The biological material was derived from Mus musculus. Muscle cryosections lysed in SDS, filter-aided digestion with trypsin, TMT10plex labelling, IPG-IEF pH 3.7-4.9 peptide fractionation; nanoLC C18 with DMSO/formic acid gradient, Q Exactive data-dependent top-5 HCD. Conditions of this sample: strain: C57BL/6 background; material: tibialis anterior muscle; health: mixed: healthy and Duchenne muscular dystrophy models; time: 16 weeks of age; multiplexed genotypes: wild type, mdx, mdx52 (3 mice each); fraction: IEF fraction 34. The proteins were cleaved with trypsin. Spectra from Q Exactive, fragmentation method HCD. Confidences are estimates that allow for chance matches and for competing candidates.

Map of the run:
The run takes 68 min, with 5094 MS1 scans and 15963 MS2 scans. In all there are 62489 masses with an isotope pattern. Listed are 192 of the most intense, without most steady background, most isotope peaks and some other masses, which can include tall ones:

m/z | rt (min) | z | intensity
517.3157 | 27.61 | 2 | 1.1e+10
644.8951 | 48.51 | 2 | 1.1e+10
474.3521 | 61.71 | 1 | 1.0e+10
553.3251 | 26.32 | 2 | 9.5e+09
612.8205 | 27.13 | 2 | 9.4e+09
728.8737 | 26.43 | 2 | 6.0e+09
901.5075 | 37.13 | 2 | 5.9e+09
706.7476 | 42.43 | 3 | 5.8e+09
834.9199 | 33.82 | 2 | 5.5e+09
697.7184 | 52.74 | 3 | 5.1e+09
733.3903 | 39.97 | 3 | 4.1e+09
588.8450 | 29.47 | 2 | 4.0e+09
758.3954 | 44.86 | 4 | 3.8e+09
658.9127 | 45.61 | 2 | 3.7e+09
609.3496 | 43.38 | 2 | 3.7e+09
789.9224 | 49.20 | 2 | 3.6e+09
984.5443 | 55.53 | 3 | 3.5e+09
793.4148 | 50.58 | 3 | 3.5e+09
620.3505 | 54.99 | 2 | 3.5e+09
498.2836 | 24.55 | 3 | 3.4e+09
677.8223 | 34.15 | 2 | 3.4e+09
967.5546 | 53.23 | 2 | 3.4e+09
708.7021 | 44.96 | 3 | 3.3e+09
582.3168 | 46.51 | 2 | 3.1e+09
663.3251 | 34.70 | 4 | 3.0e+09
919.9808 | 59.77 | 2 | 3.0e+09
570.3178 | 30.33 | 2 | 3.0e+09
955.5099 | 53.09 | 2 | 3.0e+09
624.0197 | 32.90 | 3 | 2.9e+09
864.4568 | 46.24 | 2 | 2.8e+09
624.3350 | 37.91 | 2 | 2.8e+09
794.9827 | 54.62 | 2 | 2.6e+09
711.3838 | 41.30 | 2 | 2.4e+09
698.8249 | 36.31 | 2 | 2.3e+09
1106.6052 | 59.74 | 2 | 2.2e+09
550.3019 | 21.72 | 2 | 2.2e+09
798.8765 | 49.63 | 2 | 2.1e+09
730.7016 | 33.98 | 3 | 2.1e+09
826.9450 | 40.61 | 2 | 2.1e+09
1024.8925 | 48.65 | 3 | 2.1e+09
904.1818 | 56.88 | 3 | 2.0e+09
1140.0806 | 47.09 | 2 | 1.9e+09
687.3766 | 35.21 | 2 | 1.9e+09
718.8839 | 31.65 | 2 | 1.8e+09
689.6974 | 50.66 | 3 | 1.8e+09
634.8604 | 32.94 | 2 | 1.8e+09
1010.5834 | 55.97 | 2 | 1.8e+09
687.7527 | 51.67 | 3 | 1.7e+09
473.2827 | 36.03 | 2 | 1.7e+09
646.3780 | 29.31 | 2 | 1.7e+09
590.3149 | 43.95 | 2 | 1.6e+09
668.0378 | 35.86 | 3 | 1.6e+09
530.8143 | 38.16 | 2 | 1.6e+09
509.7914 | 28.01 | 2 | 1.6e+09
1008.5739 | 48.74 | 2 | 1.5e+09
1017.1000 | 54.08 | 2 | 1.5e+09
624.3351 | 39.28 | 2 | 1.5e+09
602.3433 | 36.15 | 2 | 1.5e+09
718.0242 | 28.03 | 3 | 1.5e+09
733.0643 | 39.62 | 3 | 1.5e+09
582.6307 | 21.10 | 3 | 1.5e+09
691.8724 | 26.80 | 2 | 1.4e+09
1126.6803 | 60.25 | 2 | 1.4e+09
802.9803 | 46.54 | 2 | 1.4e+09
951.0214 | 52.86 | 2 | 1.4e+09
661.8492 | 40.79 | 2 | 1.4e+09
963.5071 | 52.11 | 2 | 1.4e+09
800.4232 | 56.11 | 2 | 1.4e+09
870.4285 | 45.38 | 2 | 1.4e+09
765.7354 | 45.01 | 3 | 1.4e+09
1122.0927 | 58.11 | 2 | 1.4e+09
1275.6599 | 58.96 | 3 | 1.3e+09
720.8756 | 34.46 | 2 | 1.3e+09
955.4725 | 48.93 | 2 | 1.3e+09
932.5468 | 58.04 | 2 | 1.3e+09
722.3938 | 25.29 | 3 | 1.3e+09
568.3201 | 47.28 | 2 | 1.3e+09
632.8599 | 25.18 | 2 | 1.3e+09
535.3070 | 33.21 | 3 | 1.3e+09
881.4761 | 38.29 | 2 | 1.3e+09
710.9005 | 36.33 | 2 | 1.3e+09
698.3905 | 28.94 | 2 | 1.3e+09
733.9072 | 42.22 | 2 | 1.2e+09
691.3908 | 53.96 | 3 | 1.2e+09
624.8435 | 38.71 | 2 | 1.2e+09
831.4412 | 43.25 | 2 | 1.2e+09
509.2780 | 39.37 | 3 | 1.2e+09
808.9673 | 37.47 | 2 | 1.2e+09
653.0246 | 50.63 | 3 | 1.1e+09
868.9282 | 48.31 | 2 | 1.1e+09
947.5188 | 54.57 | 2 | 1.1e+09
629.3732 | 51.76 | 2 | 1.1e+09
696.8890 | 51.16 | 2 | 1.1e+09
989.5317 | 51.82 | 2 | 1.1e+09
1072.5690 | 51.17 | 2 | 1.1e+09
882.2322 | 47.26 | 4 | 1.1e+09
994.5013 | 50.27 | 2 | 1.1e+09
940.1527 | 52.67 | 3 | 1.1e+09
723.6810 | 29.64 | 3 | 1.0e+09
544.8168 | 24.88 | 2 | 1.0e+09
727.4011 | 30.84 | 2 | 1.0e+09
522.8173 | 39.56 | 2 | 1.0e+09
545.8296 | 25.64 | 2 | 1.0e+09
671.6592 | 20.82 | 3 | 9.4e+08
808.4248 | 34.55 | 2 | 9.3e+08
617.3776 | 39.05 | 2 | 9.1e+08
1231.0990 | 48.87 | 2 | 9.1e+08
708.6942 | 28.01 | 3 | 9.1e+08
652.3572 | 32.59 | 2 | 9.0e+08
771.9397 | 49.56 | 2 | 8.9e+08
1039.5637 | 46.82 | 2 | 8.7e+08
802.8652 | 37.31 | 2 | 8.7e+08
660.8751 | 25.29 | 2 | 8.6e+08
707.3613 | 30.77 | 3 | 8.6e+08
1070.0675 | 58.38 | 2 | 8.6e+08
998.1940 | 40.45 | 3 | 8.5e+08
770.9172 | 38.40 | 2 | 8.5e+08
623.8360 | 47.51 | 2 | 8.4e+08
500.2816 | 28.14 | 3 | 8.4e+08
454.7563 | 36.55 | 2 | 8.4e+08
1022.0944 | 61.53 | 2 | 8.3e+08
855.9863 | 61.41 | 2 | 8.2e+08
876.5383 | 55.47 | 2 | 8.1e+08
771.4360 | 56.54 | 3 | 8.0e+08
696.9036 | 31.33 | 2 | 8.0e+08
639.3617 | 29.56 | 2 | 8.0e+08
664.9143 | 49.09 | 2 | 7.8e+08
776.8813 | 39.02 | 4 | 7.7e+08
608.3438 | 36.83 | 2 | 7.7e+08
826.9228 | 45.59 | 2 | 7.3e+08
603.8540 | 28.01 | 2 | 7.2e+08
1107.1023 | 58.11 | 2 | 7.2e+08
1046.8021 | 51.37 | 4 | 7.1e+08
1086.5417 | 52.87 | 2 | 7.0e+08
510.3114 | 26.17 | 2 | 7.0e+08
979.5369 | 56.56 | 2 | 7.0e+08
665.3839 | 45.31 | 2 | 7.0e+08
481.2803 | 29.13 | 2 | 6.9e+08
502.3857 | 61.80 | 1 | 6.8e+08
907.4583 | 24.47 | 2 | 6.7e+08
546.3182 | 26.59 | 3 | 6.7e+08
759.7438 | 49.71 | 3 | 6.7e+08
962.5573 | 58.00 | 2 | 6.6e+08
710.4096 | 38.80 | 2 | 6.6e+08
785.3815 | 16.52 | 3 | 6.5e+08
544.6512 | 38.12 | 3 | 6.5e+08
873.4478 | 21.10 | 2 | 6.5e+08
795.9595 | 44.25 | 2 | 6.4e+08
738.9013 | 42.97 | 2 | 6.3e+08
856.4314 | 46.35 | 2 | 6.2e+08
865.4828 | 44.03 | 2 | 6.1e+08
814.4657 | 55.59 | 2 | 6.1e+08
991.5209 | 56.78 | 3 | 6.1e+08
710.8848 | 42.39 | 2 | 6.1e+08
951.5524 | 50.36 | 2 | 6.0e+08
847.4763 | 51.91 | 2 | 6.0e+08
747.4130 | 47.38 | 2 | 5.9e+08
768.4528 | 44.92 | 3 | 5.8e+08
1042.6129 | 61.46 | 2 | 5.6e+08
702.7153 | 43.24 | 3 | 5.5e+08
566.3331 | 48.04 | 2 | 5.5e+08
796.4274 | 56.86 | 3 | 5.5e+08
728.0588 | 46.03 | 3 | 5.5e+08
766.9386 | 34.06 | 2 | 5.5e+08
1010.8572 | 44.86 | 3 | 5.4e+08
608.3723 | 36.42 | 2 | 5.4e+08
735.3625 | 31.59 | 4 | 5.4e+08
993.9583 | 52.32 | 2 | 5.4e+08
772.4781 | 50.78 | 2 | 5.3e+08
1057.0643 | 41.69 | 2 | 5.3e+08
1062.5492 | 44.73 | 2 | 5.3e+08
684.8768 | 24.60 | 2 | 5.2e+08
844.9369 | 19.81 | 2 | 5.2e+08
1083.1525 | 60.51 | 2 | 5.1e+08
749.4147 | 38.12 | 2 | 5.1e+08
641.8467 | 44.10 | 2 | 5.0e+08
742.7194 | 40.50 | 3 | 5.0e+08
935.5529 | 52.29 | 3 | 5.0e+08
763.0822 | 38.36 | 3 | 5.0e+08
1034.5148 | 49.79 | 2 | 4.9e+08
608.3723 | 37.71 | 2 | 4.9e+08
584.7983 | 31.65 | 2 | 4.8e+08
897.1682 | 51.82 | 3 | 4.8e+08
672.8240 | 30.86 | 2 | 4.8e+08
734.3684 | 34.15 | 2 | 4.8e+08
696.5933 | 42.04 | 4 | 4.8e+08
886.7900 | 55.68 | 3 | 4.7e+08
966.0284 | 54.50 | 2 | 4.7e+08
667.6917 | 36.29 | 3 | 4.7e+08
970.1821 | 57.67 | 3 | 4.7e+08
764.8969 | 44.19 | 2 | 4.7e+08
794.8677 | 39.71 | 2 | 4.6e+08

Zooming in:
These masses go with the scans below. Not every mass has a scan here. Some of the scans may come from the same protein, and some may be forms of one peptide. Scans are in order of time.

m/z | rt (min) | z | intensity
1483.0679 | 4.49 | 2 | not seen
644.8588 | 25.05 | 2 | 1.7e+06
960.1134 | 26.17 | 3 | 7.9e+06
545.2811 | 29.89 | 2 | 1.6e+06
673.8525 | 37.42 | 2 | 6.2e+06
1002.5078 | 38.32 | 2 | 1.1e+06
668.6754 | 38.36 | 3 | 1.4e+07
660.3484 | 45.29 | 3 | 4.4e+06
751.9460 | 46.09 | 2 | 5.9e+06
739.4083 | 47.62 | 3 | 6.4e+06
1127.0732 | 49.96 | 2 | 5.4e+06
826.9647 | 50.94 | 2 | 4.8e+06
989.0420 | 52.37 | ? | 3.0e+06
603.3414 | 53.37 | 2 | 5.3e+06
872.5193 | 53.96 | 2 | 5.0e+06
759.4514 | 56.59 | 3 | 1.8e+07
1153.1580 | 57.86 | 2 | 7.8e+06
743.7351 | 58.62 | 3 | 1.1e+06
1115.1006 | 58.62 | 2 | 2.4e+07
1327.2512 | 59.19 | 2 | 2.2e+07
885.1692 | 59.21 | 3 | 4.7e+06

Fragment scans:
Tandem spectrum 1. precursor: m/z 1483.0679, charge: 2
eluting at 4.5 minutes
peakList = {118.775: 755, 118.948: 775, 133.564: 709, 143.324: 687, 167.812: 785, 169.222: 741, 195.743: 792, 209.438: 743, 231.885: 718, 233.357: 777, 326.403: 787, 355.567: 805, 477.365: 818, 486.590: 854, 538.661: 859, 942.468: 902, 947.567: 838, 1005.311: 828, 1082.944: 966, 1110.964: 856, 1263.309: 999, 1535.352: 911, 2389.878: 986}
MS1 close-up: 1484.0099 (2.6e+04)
Best match: no confident match

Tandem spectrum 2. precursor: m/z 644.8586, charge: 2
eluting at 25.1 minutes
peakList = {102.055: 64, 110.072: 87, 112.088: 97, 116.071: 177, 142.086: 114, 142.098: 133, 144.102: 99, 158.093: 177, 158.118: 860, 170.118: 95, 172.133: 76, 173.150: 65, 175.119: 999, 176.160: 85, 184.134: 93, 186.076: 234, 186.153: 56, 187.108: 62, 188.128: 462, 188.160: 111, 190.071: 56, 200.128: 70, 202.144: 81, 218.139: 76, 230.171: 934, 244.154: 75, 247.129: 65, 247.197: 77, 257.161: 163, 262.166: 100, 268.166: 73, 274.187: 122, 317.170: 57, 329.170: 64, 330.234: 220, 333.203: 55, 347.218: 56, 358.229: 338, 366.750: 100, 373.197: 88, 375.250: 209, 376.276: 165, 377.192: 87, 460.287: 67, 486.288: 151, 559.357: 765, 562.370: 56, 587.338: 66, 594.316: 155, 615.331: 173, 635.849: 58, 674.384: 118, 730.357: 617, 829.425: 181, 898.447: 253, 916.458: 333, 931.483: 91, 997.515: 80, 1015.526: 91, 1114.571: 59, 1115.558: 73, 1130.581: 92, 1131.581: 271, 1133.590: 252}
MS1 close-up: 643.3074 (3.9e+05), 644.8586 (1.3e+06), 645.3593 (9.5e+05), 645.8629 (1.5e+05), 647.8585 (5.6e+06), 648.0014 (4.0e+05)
Best match: (+229.16)-QQEDVSVVR (99%)
Assignments:
| m/z | ion |
|---|---|
| 102.055 | E immonium |
| 112.088 | R-NH3 immonium |
| 158.093 | y1-NH3 |
| 175.119 | y1 |
| 187.108 | int VS |
| 230.171 | tag ion |
| 257.161 | y2-NH3 |
| 274.187 | y2 |
| 330.234 | a1 |
| 358.229 | b1 |
| 460.287 | y4 |
| 486.288 | b2 |
| 559.357 | y5 |
| 587.338 | a3 |
| 615.331 | b3 |
| 635.849 | prec-H2O(2+) |
| 674.384 | y6 |
| 730.357 | b4 |
| 829.425 | b5 |
| 898.447 | b6-H2O |
| 916.458 | b6 |
| 931.483 | y8 |
| 997.515 | b7-H2O |
| 1015.526 | b7 |

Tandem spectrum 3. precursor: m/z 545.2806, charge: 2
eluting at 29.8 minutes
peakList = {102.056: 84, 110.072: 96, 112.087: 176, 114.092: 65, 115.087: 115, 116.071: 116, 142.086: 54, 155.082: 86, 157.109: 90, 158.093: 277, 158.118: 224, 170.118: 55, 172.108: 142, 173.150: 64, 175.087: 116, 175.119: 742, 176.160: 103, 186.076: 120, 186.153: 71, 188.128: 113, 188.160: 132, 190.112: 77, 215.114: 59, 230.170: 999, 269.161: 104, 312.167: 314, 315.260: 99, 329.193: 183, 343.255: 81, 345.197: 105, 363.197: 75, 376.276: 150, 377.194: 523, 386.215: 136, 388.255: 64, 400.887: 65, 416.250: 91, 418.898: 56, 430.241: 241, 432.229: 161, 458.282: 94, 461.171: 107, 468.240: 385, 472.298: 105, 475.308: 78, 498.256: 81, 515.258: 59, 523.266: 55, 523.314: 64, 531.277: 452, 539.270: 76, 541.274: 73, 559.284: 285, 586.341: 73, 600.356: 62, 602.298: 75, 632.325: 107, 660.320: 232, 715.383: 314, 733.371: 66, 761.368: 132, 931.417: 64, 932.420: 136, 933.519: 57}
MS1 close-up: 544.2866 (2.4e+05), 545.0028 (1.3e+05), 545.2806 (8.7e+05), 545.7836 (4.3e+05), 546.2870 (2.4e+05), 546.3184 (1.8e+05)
Best match: (+229.16)-WDETPGR (98%)
Assignments:
| m/z | ion |
|---|---|
| 102.056 | E immonium |
| 112.087 | R-NH3 immonium |
| 157.109 | y1-H2O |
| 158.093 | y1-NH3 |
| 175.119 | y1 |
| 215.114 | y2-NH3 |
| 230.170 | tag ion |
| 312.167 | y3-NH3 |
| 329.193 | y3 |
| 388.255 | a1 |
| 416.250 | b1 |
| 430.241 | y4 |
| 531.277 | b2 |
| 541.274 | y5-H2O |
| 559.284 | y5 |
| 632.325 | a3 |
| 660.320 | b3 |
| 733.371 | a4 |
| 761.368 | b4 |

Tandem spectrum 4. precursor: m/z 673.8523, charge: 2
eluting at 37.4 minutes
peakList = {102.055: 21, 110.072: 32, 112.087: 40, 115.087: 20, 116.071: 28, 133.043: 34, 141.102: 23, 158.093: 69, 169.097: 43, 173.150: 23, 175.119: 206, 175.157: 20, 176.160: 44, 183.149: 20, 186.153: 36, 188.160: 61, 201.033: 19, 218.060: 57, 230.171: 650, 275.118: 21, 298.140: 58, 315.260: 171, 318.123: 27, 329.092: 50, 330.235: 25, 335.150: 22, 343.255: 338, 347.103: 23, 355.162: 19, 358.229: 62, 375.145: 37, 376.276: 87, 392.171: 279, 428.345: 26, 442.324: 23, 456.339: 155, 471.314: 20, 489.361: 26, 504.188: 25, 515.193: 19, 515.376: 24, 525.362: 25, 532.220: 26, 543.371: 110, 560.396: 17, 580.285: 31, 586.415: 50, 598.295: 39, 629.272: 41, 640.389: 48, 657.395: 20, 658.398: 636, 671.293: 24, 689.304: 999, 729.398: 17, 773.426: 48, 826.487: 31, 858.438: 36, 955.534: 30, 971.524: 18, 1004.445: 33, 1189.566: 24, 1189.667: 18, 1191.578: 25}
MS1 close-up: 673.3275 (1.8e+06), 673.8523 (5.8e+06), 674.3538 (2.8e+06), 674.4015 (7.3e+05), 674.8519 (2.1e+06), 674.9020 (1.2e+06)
Best match: (+229.16)-LLSDPAEGC(+57.02)R (99%)
Assignments:
| m/z | ion |
|---|---|
| 102.055 | E immonium |
| 112.087 | R-NH3 immonium |
| 133.043 | C(cam) immonium |
| 141.102 | int PA-CO |
| 158.093 | y1-NH3 |
| 169.097 | int PA |
| 175.119 | y1 |
| 218.060 | int GC(+57.02) |
| 230.171 | tag ion |
| 298.140 | int PAE |
| 315.260 | a1 |
| 318.123 | y2-NH3 |
| 329.092 | int EGC(+57.02)-H2O |
| 335.150 | y2 |
| 343.255 | b1 |
| 347.103 | int EGC(+57.02) |
| 355.162 | int PAEG |
| 375.145 | y3-NH3 |
| 392.171 | y3 |
| 428.345 | a2 |
| 456.339 | b2 |
| 504.188 | y4-NH3 |
| 515.193 | int PAEGC(+57.02) |
| 515.376 | a3 |
| 525.362 | b3-H2O |
| 543.371 | b3 |
| 640.389 | b4-H2O |
| 658.398 | b4 |
| 671.293 | y6-H2O |
| 689.304 | y6 |
| 826.487 | b6 |
| 955.534 | b7 |
| 1004.445 | y9 |

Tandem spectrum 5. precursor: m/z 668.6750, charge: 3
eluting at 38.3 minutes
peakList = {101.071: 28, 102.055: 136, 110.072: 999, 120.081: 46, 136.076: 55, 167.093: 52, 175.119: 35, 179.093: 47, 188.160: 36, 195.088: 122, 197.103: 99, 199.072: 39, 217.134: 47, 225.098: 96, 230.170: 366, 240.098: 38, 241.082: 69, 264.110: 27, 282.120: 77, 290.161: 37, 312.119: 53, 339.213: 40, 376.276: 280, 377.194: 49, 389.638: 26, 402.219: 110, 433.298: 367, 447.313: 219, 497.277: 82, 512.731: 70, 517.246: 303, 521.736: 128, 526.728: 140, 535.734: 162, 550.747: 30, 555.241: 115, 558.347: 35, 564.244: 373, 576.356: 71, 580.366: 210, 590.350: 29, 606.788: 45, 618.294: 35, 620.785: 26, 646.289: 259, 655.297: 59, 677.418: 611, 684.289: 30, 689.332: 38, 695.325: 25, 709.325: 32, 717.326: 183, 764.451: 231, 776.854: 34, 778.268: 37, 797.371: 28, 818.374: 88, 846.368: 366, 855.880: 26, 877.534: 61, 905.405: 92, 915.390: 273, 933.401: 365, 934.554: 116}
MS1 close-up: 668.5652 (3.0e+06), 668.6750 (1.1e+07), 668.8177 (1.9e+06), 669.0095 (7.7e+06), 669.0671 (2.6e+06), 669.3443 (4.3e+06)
Best match: (+229.16)-GDDEAESHGLSPFGK(+229.16) (99%)
Assignments:
| m/z | ion |
|---|---|
| 102.055 | E immonium |
| 110.072 | H immonium |
| 120.081 | F immonium |
| 167.093 | int HG-CO |
| 195.088 | int HG |
| 197.103 | int SH-CO |
| 225.098 | int SH |
| 230.170 | tag ion |
| 264.110 | int SHG-H2O |
| 282.120 | int SHG |
| 339.213 | y4(2+) |
| 376.276 | y1 |
| 402.219 | b2 |
| 433.298 | y2 |
| 517.246 | b3 |
| 526.728 | b8-H2O(2+) |
| 535.734 | b8(2+) |
| 555.241 | b9-H2O(2+) |
| 564.244 | b9(2+) |
| 580.366 | y3 |
| 618.294 | a4 |
| 620.785 | b10(2+) |
| 646.289 | b4 |
| 655.297 | b11-H2O(2+) |
| 677.418 | y4 |
| 689.332 | a5 |
| 717.326 | b5 |
| 764.451 | y5 |
| 818.374 | a6 |
| 846.368 | b6 |
| 877.534 | y6 |
| 905.405 | a7 |
| 915.390 | b7-H2O |
| 933.401 | b7 |
| 934.554 | y7 |

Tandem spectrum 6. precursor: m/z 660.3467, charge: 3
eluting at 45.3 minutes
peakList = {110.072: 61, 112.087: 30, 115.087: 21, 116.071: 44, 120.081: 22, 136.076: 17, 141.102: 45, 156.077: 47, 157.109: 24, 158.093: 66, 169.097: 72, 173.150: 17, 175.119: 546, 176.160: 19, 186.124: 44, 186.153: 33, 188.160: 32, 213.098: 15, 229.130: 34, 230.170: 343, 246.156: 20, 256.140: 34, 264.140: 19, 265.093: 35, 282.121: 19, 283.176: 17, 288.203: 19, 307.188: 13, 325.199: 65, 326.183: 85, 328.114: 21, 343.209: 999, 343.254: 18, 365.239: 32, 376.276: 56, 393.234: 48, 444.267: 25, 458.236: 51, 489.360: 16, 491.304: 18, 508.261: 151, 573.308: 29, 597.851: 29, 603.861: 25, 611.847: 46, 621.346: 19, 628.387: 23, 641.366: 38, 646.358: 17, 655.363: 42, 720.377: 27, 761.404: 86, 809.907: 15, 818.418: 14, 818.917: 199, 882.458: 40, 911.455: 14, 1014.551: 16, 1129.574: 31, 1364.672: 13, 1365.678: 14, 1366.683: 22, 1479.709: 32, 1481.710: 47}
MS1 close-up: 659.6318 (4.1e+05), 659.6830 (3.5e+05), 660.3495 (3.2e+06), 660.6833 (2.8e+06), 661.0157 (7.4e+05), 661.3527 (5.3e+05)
Best match: (+229.16)-YDLD(-18.01)FK(+229.16)SPDDPAR (85%) / another sequence or form (15%)
Assignments:
| m/z | ion |
|---|---|
| 112.087 | R-NH3 immonium |
| 120.081 | F immonium |
| 136.076 | Y immonium |
| 141.102 | int PA-CO |
| 157.109 | y1-H2O |
| 158.093 | y1-NH3 |
| 169.097 | int PA |
| 175.119 | y1 |
| 229.130 | y2-NH3 |
| 230.170 | tag ion |
| 246.156 | y2 |
| 325.199 | y3-H2O |
| 326.183 | y3-NH3 |
| 328.114 | int PDD |
| 343.209 | y3 |
| 365.239 | a1 |
| 393.234 | b1 |
| 458.236 | y4 |
| 508.261 | b2 |
| 611.847 | b6(2+) |
| 621.346 | b3 |
| 646.358 | b7-H2O(2+) |
| 655.363 | b7(2+) |
| 761.404 | b9(2+) |
| 809.907 | b10-H2O(2+) |
| 818.917 | b10(2+) |

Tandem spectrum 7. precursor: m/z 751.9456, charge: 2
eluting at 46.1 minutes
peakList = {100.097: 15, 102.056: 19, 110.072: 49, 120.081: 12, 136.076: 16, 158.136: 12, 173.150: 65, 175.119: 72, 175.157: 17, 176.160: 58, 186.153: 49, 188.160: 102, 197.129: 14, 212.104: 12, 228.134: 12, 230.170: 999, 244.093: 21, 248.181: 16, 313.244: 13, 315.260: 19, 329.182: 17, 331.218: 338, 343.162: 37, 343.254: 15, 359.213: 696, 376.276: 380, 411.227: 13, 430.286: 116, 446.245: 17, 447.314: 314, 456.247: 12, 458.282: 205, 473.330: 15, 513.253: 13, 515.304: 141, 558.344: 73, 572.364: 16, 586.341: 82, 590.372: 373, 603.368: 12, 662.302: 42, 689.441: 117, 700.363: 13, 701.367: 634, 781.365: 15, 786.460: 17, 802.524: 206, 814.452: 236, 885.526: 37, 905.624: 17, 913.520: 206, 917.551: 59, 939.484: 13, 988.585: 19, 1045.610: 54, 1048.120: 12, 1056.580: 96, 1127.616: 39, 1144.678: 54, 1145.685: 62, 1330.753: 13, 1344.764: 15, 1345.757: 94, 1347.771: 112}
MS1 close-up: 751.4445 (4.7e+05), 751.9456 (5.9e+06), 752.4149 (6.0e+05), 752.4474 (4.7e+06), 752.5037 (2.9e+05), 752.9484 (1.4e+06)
Best match: (+229.16)-EVGADLVE(+14.02)AK(+229.16) (90%)
Assignments:
| m/z | ion |
|---|---|
| 102.056 | E immonium |
| 228.134 | int VGA |
| 230.170 | tag ion |
| 244.093 | int GAD |
| 331.218 | a1 |
| 343.162 | int VGAD |
| 359.213 | b1 |
| 376.276 | y1 |
| 430.286 | a2 |
| 447.314 | y2 |
| 458.282 | b2 |
| 515.304 | b3 |
| 558.344 | a4 |
| 572.364 | y3-H2O |
| 586.341 | b4 |
| 590.372 | y3 |
| 689.441 | y4 |
| 701.367 | b5 |
| 786.460 | a6 |
| 802.524 | y5 |
| 814.452 | b6 |
| 885.526 | a7 |
| 913.520 | b7 |
| 917.551 | y6 |
| 988.585 | y7 |
| 1045.610 | y8 |
| 1056.580 | b8 |
| 1127.616 | b9 |
| 1144.678 | y9 |
| 1145.685 | y9+i |

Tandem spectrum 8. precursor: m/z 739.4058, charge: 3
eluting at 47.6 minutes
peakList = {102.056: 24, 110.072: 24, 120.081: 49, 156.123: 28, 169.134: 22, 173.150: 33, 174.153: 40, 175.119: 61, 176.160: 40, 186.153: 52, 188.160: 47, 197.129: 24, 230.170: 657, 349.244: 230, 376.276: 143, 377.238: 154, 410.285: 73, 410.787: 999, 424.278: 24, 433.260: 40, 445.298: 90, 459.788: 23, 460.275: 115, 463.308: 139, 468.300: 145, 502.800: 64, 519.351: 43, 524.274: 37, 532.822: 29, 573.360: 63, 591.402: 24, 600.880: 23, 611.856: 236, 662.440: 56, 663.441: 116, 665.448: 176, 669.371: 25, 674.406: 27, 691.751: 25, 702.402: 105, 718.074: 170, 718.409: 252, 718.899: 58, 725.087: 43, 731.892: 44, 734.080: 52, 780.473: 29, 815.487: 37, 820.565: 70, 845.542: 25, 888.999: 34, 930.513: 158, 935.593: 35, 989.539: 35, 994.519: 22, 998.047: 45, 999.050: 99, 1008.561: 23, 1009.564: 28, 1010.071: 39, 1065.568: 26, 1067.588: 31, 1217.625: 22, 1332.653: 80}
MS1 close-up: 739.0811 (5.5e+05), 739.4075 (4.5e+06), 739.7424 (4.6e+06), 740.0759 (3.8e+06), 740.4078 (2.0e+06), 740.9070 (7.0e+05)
Best match: (+229.16)-FM(+15.99)IELDGTEN(+0.98)K(+229.16)SK(+229.16) (99%)
Assignments:
| m/z | ion |
|---|---|
| 102.056 | E immonium |
| 120.081 | F immonium |
| 230.170 | tag ion |
| 349.244 | a1 |
| 376.276 | y1 |
| 377.238 | b1 |
| 410.787 | y3(2+) |
| 445.298 | y2-H2O |
| 459.788 | y4-NH3(2+) |
| 460.275 | b2-CH4SO |
| 463.308 | y2 |
| 468.300 | y4(2+) |
| 524.274 | b2 |
| 532.822 | y5(2+) |
| 573.360 | b3-CH4SO |
| 611.856 | y7(2+) |
| 669.371 | y8(2+) |
| 702.402 | b4-CH4SO |
| 718.074 | prec-CH4SO(3+) |
| 718.409 | prec-CH4SO(3+)+i |
| 815.487 | b5-CH4SO |
| 820.565 | y3 |
| 930.513 | b6-CH4SO |
| 935.593 | y4 |
| 994.519 | b6 |
| 1217.625 | b9-CH4SO |
| 1332.653 | b10-CH4SO |

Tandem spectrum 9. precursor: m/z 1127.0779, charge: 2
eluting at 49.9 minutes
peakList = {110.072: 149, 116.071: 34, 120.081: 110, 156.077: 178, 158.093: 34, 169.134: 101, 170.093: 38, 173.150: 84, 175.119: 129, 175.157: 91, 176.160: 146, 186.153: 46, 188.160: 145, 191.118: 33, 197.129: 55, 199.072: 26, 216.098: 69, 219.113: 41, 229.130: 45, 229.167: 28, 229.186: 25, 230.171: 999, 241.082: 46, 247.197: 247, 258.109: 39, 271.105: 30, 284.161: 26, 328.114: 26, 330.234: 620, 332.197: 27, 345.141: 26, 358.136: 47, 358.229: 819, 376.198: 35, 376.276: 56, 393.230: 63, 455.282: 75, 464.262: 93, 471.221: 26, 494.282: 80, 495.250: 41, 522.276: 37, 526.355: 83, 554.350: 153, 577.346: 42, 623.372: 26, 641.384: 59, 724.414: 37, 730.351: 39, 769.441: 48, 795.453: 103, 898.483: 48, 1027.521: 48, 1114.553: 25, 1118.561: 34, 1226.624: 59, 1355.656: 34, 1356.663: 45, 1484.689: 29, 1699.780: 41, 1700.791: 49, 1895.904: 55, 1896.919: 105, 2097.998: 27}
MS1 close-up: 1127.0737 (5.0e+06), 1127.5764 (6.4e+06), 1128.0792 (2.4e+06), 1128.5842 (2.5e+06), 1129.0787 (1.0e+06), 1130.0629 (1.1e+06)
Best match: (+229.16)-QPVSQEESSQEAFIAFAR (99%)
Assignments:
| m/z | ion |
|---|---|
| 120.081 | F immonium |
| 158.093 | y1-NH3 |
| 169.134 | int PV-CO |
| 175.119 | y1 |
| 191.118 | int AF-CO |
| 197.129 | int PV |
| 216.098 | int SQ |
| 219.113 | int AF |
| 229.130 | y2-NH3 |
| 230.171 | tag ion |
| 258.109 | int QE |
| 284.161 | int PVS |
| 330.234 | a1 |
| 332.197 | int AFI |
| 345.141 | int SQE |
| 358.229 | b1 |
| 376.198 | y3-NH3 |
| 455.282 | b2 |
| 464.262 | y4 |
| 526.355 | a3 |
| 554.350 | b3 |
| 577.346 | y5 |
| 623.372 | b4-H2O |
| 641.384 | b4 |
| 724.414 | y6 |
| 769.441 | b5 |
| 795.453 | y7 |
| 898.483 | b6 |
| 1027.521 | b7 |
| 1114.553 | b8 |
| 1118.561 | prec-NH3(2+) |
| 1226.624 | y11 |
| 1355.656 | y12 |
| 1356.663 | y12+i |
| 1484.689 | y13 |
| 1699.780 | y15 |
| 1700.791 | y15+i |
| 1895.904 | y17 |
| 1896.919 | y17+i |

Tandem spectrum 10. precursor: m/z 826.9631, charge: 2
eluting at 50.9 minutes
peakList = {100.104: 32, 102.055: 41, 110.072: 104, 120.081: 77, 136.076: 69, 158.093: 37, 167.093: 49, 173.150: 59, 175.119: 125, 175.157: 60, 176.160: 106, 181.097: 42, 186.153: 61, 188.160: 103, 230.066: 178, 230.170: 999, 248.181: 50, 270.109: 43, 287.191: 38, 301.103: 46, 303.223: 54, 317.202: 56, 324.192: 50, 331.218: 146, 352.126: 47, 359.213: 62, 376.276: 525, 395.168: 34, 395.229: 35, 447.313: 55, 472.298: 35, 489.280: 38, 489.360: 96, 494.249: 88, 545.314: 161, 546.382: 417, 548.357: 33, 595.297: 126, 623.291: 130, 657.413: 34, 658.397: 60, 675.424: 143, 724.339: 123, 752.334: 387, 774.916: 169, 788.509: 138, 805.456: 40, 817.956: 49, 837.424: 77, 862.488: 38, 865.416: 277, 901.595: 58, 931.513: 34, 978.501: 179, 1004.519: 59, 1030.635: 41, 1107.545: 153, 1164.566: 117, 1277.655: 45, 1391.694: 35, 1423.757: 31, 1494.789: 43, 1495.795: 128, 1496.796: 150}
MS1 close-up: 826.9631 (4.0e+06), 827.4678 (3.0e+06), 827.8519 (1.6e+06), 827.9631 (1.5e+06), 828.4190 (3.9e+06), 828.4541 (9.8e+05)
Best match: (+229.16)-TM(+31.99)EEILEGLK(+229.16) (90%)
Assignments:
| m/z | ion |
|---|---|
| 102.055 | E immonium |
| 230.170 | tag ion |
| 303.223 | a1 |
| 331.218 | b1 |
| 376.276 | y1 |
| 489.360 | y2 |
| 494.249 | b2 |
| 546.382 | y3 |
| 595.297 | a3 |
| 623.291 | b3 |
| 657.413 | y4-H2O |
| 658.397 | y4-NH3 |
| 675.424 | y4 |
| 724.339 | a4 |
| 752.334 | b4 |
| 788.509 | y5 |
| 817.956 | prec-H2O(2+) |
| 837.424 | a5 |
| 865.416 | b5 |
| 901.595 | y6 |
| 978.501 | b6 |
| 1030.635 | y7 |
| 1107.545 | b7 |
| 1164.566 | b8 |
| 1277.655 | b9 |

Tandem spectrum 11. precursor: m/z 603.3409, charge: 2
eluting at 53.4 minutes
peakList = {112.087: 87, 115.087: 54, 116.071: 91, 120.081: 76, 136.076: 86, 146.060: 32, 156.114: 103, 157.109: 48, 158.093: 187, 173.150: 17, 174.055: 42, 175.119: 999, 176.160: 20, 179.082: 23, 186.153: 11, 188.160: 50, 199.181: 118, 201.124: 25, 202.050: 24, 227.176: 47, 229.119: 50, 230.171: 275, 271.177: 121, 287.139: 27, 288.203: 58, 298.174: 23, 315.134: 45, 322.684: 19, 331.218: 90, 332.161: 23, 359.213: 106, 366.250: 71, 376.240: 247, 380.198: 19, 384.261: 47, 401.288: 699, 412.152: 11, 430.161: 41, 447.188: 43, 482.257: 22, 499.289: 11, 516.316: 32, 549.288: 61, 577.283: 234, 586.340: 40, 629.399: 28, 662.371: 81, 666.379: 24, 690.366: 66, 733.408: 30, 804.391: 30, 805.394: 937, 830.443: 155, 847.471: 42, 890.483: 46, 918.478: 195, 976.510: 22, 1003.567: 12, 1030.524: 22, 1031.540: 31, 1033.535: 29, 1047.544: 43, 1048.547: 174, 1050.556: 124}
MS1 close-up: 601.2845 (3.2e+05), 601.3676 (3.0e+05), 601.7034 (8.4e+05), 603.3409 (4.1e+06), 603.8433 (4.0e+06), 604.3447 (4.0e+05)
Best match: (+229.16)-EW(+31.99)LDLLR (90%)
Assignments:
| m/z | ion |
|---|---|
| 112.087 | R-NH3 immonium |
| 157.109 | y1-H2O |
| 158.093 | y1-NH3 |
| 175.119 | y1 |
| 199.181 | int LL-CO |
| 201.124 | int LD-CO |
| 227.176 | int LL |
| 229.119 | int LD |
| 230.171 | tag ion |
| 271.177 | y2-NH3 |
| 288.203 | y2 |
| 331.218 | a1 |
| 332.161 | int W(+31.99)L |
| 359.213 | b1 |
| 384.261 | y3-NH3 |
| 401.288 | y3 |
| 447.188 | int W(+31.99)LD |
| 499.289 | y4-NH3 |
| 516.316 | y4 |
| 549.288 | a2 |
| 577.283 | b2 |
| 629.399 | y5 |
| 662.371 | a3 |
| 690.366 | b3 |
| 805.394 | b4 |
| 830.443 | y6-NH3 |
| 847.471 | y6 |
| 890.483 | a5 |
| 918.478 | b5 |

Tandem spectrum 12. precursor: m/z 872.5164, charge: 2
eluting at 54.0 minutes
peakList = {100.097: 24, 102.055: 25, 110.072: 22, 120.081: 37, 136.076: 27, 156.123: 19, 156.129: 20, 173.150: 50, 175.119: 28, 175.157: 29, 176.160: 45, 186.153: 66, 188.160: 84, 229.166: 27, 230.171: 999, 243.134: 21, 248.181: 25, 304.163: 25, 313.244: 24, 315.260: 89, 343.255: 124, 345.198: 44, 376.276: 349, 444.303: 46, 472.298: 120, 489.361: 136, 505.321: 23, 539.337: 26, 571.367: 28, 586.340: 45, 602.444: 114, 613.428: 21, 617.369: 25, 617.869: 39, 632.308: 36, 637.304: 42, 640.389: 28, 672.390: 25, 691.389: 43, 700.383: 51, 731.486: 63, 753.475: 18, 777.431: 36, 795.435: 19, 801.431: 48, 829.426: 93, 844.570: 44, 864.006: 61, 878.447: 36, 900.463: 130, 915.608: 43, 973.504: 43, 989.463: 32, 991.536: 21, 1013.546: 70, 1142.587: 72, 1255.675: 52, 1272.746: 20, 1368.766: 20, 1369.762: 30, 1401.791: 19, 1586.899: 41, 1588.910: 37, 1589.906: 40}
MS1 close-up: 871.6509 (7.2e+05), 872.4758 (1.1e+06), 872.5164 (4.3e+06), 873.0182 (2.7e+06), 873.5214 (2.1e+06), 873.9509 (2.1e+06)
Best match: (+229.16)-LENNEALELLK(+229.16) (99%)
Assignments:
| m/z | ion |
|---|---|
| 102.055 | E immonium |
| 230.171 | tag ion |
| 243.134 | int LE |
| 315.260 | a1 |
| 343.255 | b1 |
| 376.276 | y1 |
| 444.303 | a2 |
| 472.298 | b2 |
| 489.361 | y2 |
| 586.340 | b3 |
| 602.444 | y3 |
| 672.390 | a4 |
| 700.383 | b4 |
| 731.486 | y4 |
| 801.431 | a5 |
| 829.426 | b5 |
| 844.570 | y5 |
| 864.006 | prec-NH3(2+) |
| 900.463 | b6 |
| 915.608 | y6 |
| 1013.546 | b7 |
| 1142.587 | b8 |
| 1255.675 | b9 |
| 1272.746 | y9 |
| 1368.766 | b10 |
| 1369.762 | b10+i |
| 1401.791 | y10 |

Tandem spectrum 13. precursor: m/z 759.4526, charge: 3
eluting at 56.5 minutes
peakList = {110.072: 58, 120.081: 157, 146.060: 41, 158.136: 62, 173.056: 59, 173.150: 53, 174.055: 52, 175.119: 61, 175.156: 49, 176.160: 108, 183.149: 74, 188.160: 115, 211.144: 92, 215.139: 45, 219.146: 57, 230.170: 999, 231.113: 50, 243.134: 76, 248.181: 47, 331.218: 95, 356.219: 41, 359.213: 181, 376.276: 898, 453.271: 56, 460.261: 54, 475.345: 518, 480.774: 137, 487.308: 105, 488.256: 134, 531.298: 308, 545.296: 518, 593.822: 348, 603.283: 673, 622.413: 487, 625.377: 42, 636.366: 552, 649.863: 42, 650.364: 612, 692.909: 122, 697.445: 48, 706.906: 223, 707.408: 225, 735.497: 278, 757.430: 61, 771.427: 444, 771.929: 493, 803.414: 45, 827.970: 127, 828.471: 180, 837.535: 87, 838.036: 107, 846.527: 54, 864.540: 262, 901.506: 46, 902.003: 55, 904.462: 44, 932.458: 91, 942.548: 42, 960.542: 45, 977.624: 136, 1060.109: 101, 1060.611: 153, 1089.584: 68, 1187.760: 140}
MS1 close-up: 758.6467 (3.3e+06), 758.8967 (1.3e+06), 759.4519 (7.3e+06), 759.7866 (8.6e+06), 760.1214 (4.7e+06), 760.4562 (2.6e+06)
Best match: (+229.16)-EEDK(+229.16)EPLIELFVK(+229.16) (99%)
Assignments:
| m/z | ion |
|---|---|
| 120.081 | F immonium |
| 183.149 | int PL-CO |
| 211.144 | int PL |
| 215.139 | int IE-CO |
| 230.170 | tag ion |
| 243.134 | int IE |
| 331.218 | a1 |
| 356.219 | int LIE |
| 359.213 | b1 |
| 376.276 | y1 |
| 453.271 | int EPLI |
| 460.261 | a2 |
| 475.345 | y2 |
| 480.774 | b4(2+) |
| 487.308 | int K(+229.16)E |
| 488.256 | b2 |
| 545.296 | b5(2+) |
| 593.822 | b6(2+) |
| 603.283 | b3 |
| 622.413 | y3 |
| 650.364 | b7(2+) |
| 697.445 | int K(+229.16)EPL |
| 706.906 | b8(2+) |
| 707.408 | b8(2+)+i |
| 735.497 | y4 |
| 771.427 | b9(2+) |
| 771.929 | b9(2+)+i |
| 827.970 | b10(2+) |
| 828.471 | b10(2+)+i |
| 837.535 | y10(2+) |
| 838.036 | y10(2+)+i |
| 846.527 | y5-H2O |
| 864.540 | y5 |
| 901.506 | b11(2+) |
| 902.003 | b11(2+)+i |
| 960.542 | b4 |
| 977.624 | y6 |
| 1089.584 | b5 |
| 1187.760 | y8 |

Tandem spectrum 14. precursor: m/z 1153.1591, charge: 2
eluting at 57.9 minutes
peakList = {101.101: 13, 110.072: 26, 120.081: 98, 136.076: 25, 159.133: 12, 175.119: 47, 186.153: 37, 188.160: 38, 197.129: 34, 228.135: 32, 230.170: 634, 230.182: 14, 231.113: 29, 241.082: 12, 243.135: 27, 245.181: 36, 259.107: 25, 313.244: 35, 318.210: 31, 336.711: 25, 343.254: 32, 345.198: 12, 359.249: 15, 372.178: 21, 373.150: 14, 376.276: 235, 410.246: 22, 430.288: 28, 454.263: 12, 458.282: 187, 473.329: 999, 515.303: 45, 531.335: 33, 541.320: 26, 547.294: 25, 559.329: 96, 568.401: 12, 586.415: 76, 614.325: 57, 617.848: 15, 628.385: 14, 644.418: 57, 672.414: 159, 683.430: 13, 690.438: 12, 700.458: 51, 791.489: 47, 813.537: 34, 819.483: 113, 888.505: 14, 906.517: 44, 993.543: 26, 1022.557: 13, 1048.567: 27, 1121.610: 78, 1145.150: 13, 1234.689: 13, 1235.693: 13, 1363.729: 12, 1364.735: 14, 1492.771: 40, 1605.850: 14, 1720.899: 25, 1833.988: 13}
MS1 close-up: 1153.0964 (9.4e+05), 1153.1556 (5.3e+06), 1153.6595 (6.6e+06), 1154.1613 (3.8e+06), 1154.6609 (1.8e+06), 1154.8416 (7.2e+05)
Best match: (+229.16)-K(+100.02)TLFSSQIEELNLPK(+229.16) (90%)
Assignments:
| m/z | ion |
|---|---|
| 120.081 | F immonium |
| 228.135 | int LN |
| 230.170 | tag ion |
| 243.135 | int IE |
| 359.249 | y1-NH3 |
| 372.178 | int IEE |
| 376.276 | y1 |
| 430.288 | a1 |
| 458.282 | b1 |
| 473.329 | y2 |
| 531.335 | a2 |
| 541.320 | b2-H2O |
| 559.329 | b2 |
| 568.401 | y3-H2O |
| 586.415 | y3 |
| 617.848 | b8(2+) |
| 644.418 | a3 |
| 672.414 | b3 |
| 683.430 | y4-NH3 |
| 700.458 | y4 |
| 791.489 | a4 |
| 813.537 | y5 |
| 819.483 | b4 |
| 888.505 | b5-H2O |
| 906.517 | b5 |
| 993.543 | b6 |
| 1121.610 | b7 |
| 1234.689 | b8 |
| 1235.693 | b8+i |
| 1363.729 | b9 |
| 1364.735 | b9+i |
| 1492.771 | b10 |
| 1605.850 | b11 |

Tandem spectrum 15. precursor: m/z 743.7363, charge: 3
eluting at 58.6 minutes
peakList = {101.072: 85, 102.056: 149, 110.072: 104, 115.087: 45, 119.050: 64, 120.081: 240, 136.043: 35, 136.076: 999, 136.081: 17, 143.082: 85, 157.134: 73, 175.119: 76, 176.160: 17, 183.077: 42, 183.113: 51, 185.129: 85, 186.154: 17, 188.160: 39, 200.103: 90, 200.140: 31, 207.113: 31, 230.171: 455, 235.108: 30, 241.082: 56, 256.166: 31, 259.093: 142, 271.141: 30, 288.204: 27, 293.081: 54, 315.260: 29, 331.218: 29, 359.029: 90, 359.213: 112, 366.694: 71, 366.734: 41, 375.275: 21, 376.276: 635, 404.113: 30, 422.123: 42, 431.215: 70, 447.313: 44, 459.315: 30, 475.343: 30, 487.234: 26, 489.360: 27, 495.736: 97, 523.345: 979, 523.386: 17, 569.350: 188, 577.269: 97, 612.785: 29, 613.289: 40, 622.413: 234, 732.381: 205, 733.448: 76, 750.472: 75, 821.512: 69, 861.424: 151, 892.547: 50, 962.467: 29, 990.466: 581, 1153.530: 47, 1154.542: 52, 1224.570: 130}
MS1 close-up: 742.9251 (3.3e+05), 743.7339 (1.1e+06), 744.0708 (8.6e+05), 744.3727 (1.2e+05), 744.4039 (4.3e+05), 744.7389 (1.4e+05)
Best match: (+229.16)-EPLM(+31.99)EEYAIAAQVFK(+229.16) (90%)
Assignments:
| m/z | ion |
|---|---|
| 101.072 | Q immonium |
| 102.056 | E immonium |
| 115.087 | int AA-CO |
| 120.081 | F immonium |
| 136.076 | Y immonium |
| 143.082 | int AA |
| 157.134 | int AI-CO |
| 185.129 | int AI |
| 200.103 | int AQ |
| 207.113 | int YA-CO |
| 230.171 | tag ion |
| 235.108 | int YA |
| 241.082 | int EE-H2O |
| 256.166 | int AIA |
| 259.093 | int EE |
| 271.141 | int AAQ |
| 293.081 | int M(+31.99)E |
| 331.218 | a1 |
| 359.213 | b1 |
| 376.276 | y1 |
| 404.113 | int M(+31.99)EE-H2O |
| 422.123 | int M(+31.99)EE |
| 523.345 | y2 |
| 569.350 | b3 |
| 622.413 | y3 |
| 732.381 | b4 |
| 733.448 | y4-NH3 |
| 750.472 | y4 |
| 821.512 | y5 |
| 861.424 | b5 |
| 892.547 | y6 |
| 962.467 | a6 |
| 990.466 | b6 |
| 1153.530 | b7 |
| 1154.542 | b7+i |
| 1224.570 | b8 |

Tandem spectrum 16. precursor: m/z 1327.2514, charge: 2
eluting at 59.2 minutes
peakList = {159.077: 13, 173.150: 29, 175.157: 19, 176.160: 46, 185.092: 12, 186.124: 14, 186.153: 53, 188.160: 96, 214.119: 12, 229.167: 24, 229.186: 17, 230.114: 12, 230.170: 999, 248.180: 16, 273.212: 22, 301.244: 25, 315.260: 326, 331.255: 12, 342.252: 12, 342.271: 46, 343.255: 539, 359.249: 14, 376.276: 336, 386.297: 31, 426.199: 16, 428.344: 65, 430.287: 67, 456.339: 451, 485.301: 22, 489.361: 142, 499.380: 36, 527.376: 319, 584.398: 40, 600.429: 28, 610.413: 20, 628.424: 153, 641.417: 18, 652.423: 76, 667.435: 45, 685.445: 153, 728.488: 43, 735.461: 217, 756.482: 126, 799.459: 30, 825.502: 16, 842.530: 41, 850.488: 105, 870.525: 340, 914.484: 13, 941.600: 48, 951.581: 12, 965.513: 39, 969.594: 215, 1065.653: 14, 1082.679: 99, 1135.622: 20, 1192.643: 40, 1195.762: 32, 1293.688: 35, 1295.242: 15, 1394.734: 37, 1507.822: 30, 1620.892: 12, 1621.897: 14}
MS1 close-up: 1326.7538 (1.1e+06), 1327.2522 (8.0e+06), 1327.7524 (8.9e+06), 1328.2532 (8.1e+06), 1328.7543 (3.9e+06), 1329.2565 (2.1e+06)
Best match: (+229.16)-ILATGANVILTTGGIDDM(+15.99)YLK(+229.16) (99%)
Assignments:
| m/z | ion |
|---|---|
| 159.077 | int TG |
| 186.124 | int NV-CO |
| 214.119 | int NV |
| 230.114 | int ATG |
| 230.170 | tag ion |
| 315.260 | a1 |
| 343.255 | b1 |
| 359.249 | y1-NH3 |
| 376.276 | y1 |
| 428.344 | a2 |
| 456.339 | b2 |
| 489.361 | y2 |
| 499.380 | a3 |
| 527.376 | b3 |
| 600.429 | a4 |
| 610.413 | b4-H2O |
| 628.424 | b4 |
| 652.423 | y3 |
| 667.435 | b5-H2O |
| 685.445 | b5 |
| 728.488 | a6 |
| 735.461 | y4-CH4SO |
| 756.482 | b6 |
| 799.459 | y4 |
| 842.530 | a7 |
| 850.488 | y5-CH4SO |
| 870.525 | b7 |
| 914.484 | y5 |
| 941.600 | a8 |
| 951.581 | b8-H2O |
| 965.513 | y6-CH4SO |
| 969.594 | b8 |
| 1065.653 | b9-NH3 |
| 1082.679 | b9 |
| 1135.622 | y8-CH4SO |
| 1192.643 | y9-CH4SO |
| 1195.762 | b10 |
| 1293.688 | y10-CH4SO |
| 1295.242 | prec-CH4SO(2+) |
| 1394.734 | y11-CH4SO |
| 1507.822 | y12-CH4SO |

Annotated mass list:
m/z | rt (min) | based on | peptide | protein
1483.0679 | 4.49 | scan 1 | unlabelled | -
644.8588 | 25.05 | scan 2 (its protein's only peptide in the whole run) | (+229.16)-QQEDVSVVR | Bltp2 (rests on one peptide)
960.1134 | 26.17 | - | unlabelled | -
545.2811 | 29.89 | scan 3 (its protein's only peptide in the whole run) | (+229.16)-WDETPGR | Sf3b1 (rests on one peptide)
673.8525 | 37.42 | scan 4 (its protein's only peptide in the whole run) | (+229.16)-LLSDPAEGC(+57.02)R | Dnaaf5 (rests on one peptide)
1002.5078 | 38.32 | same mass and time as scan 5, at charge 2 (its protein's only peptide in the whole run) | (+229.16)-GDDEAESHGLSPFGK(+229.16) | Dpep1 (rests on one peptide)
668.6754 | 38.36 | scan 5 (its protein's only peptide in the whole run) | (+229.16)-GDDEAESHGLSPFGK(+229.16) | Dpep1 (rests on one peptide)
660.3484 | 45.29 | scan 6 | (+229.16)-YDLD(-18.01)FK(+229.16)SPDDPAR | Eno3
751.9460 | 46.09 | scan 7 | (+229.16)-EVGADLVE(+14.02)AK(+229.16) | Ampd1
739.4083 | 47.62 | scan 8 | (+229.16)-FM(+15.99)IELDGTEN(+0.98)K(+229.16)SK(+229.16) | Eno3
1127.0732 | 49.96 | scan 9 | (+229.16)-QPVSQEESSQEAFIAFAR | Efl1
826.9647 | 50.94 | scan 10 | (+229.16)-TM(+31.99)EEILEGLK(+229.16) | Serpina3k
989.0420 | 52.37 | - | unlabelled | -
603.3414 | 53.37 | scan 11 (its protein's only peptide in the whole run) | (+229.16)-EW(+31.99)LDLLR | Inppl1 (rests on one peptide)
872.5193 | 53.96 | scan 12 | (+229.16)-LENNEALELLK(+229.16) | Eno3
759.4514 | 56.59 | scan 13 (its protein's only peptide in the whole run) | (+229.16)-EEDK(+229.16)EPLIELFVK(+229.16) | Clic4 (rests on one peptide)
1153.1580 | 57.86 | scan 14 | (+229.16)-K(+100.02)TLFSSQIEELNLPK(+229.16) | Serpina3k
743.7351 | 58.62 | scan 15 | (+229.16)-EPLM(+31.99)EEYAIAAQVFK(+229.16) | Ampd1
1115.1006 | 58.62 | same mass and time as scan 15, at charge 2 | (+229.16)-EPLM(+31.99)EEYAIAAQVFK(+229.16) | Ampd1
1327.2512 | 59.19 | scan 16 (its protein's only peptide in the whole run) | (+229.16)-ILATGANVILTTGGIDDM(+15.99)YLK(+229.16) | Tcp1 (rests on one peptide)
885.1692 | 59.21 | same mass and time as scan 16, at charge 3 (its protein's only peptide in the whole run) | (+229.16)-ILATGANVILTTGGIDDM(+15.99)YLK(+229.16) | Tcp1 (rests on one peptide)

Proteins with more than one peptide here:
- Scans 6, 8 and 12: 3 peptides of Beta-enolase (Eno3, P21550). These scans cover residues 93-105, 218-228 and 257-269 of its 434 residues.
- Scans 7 and 15: 2 peptides of AMP deaminase 1 (Ampd1, Q3V1D3). These scans cover residues 407-416 and 657-671 of its 745 residues.
- Scans 10 and 14: 2 peptides of Serine (or cysteine) peptidase inhibitor, clade A, member 3K (Serpina3k, A0A0R4J0I1). These scans cover residues 94-103 and 300-314 of its 418 residues.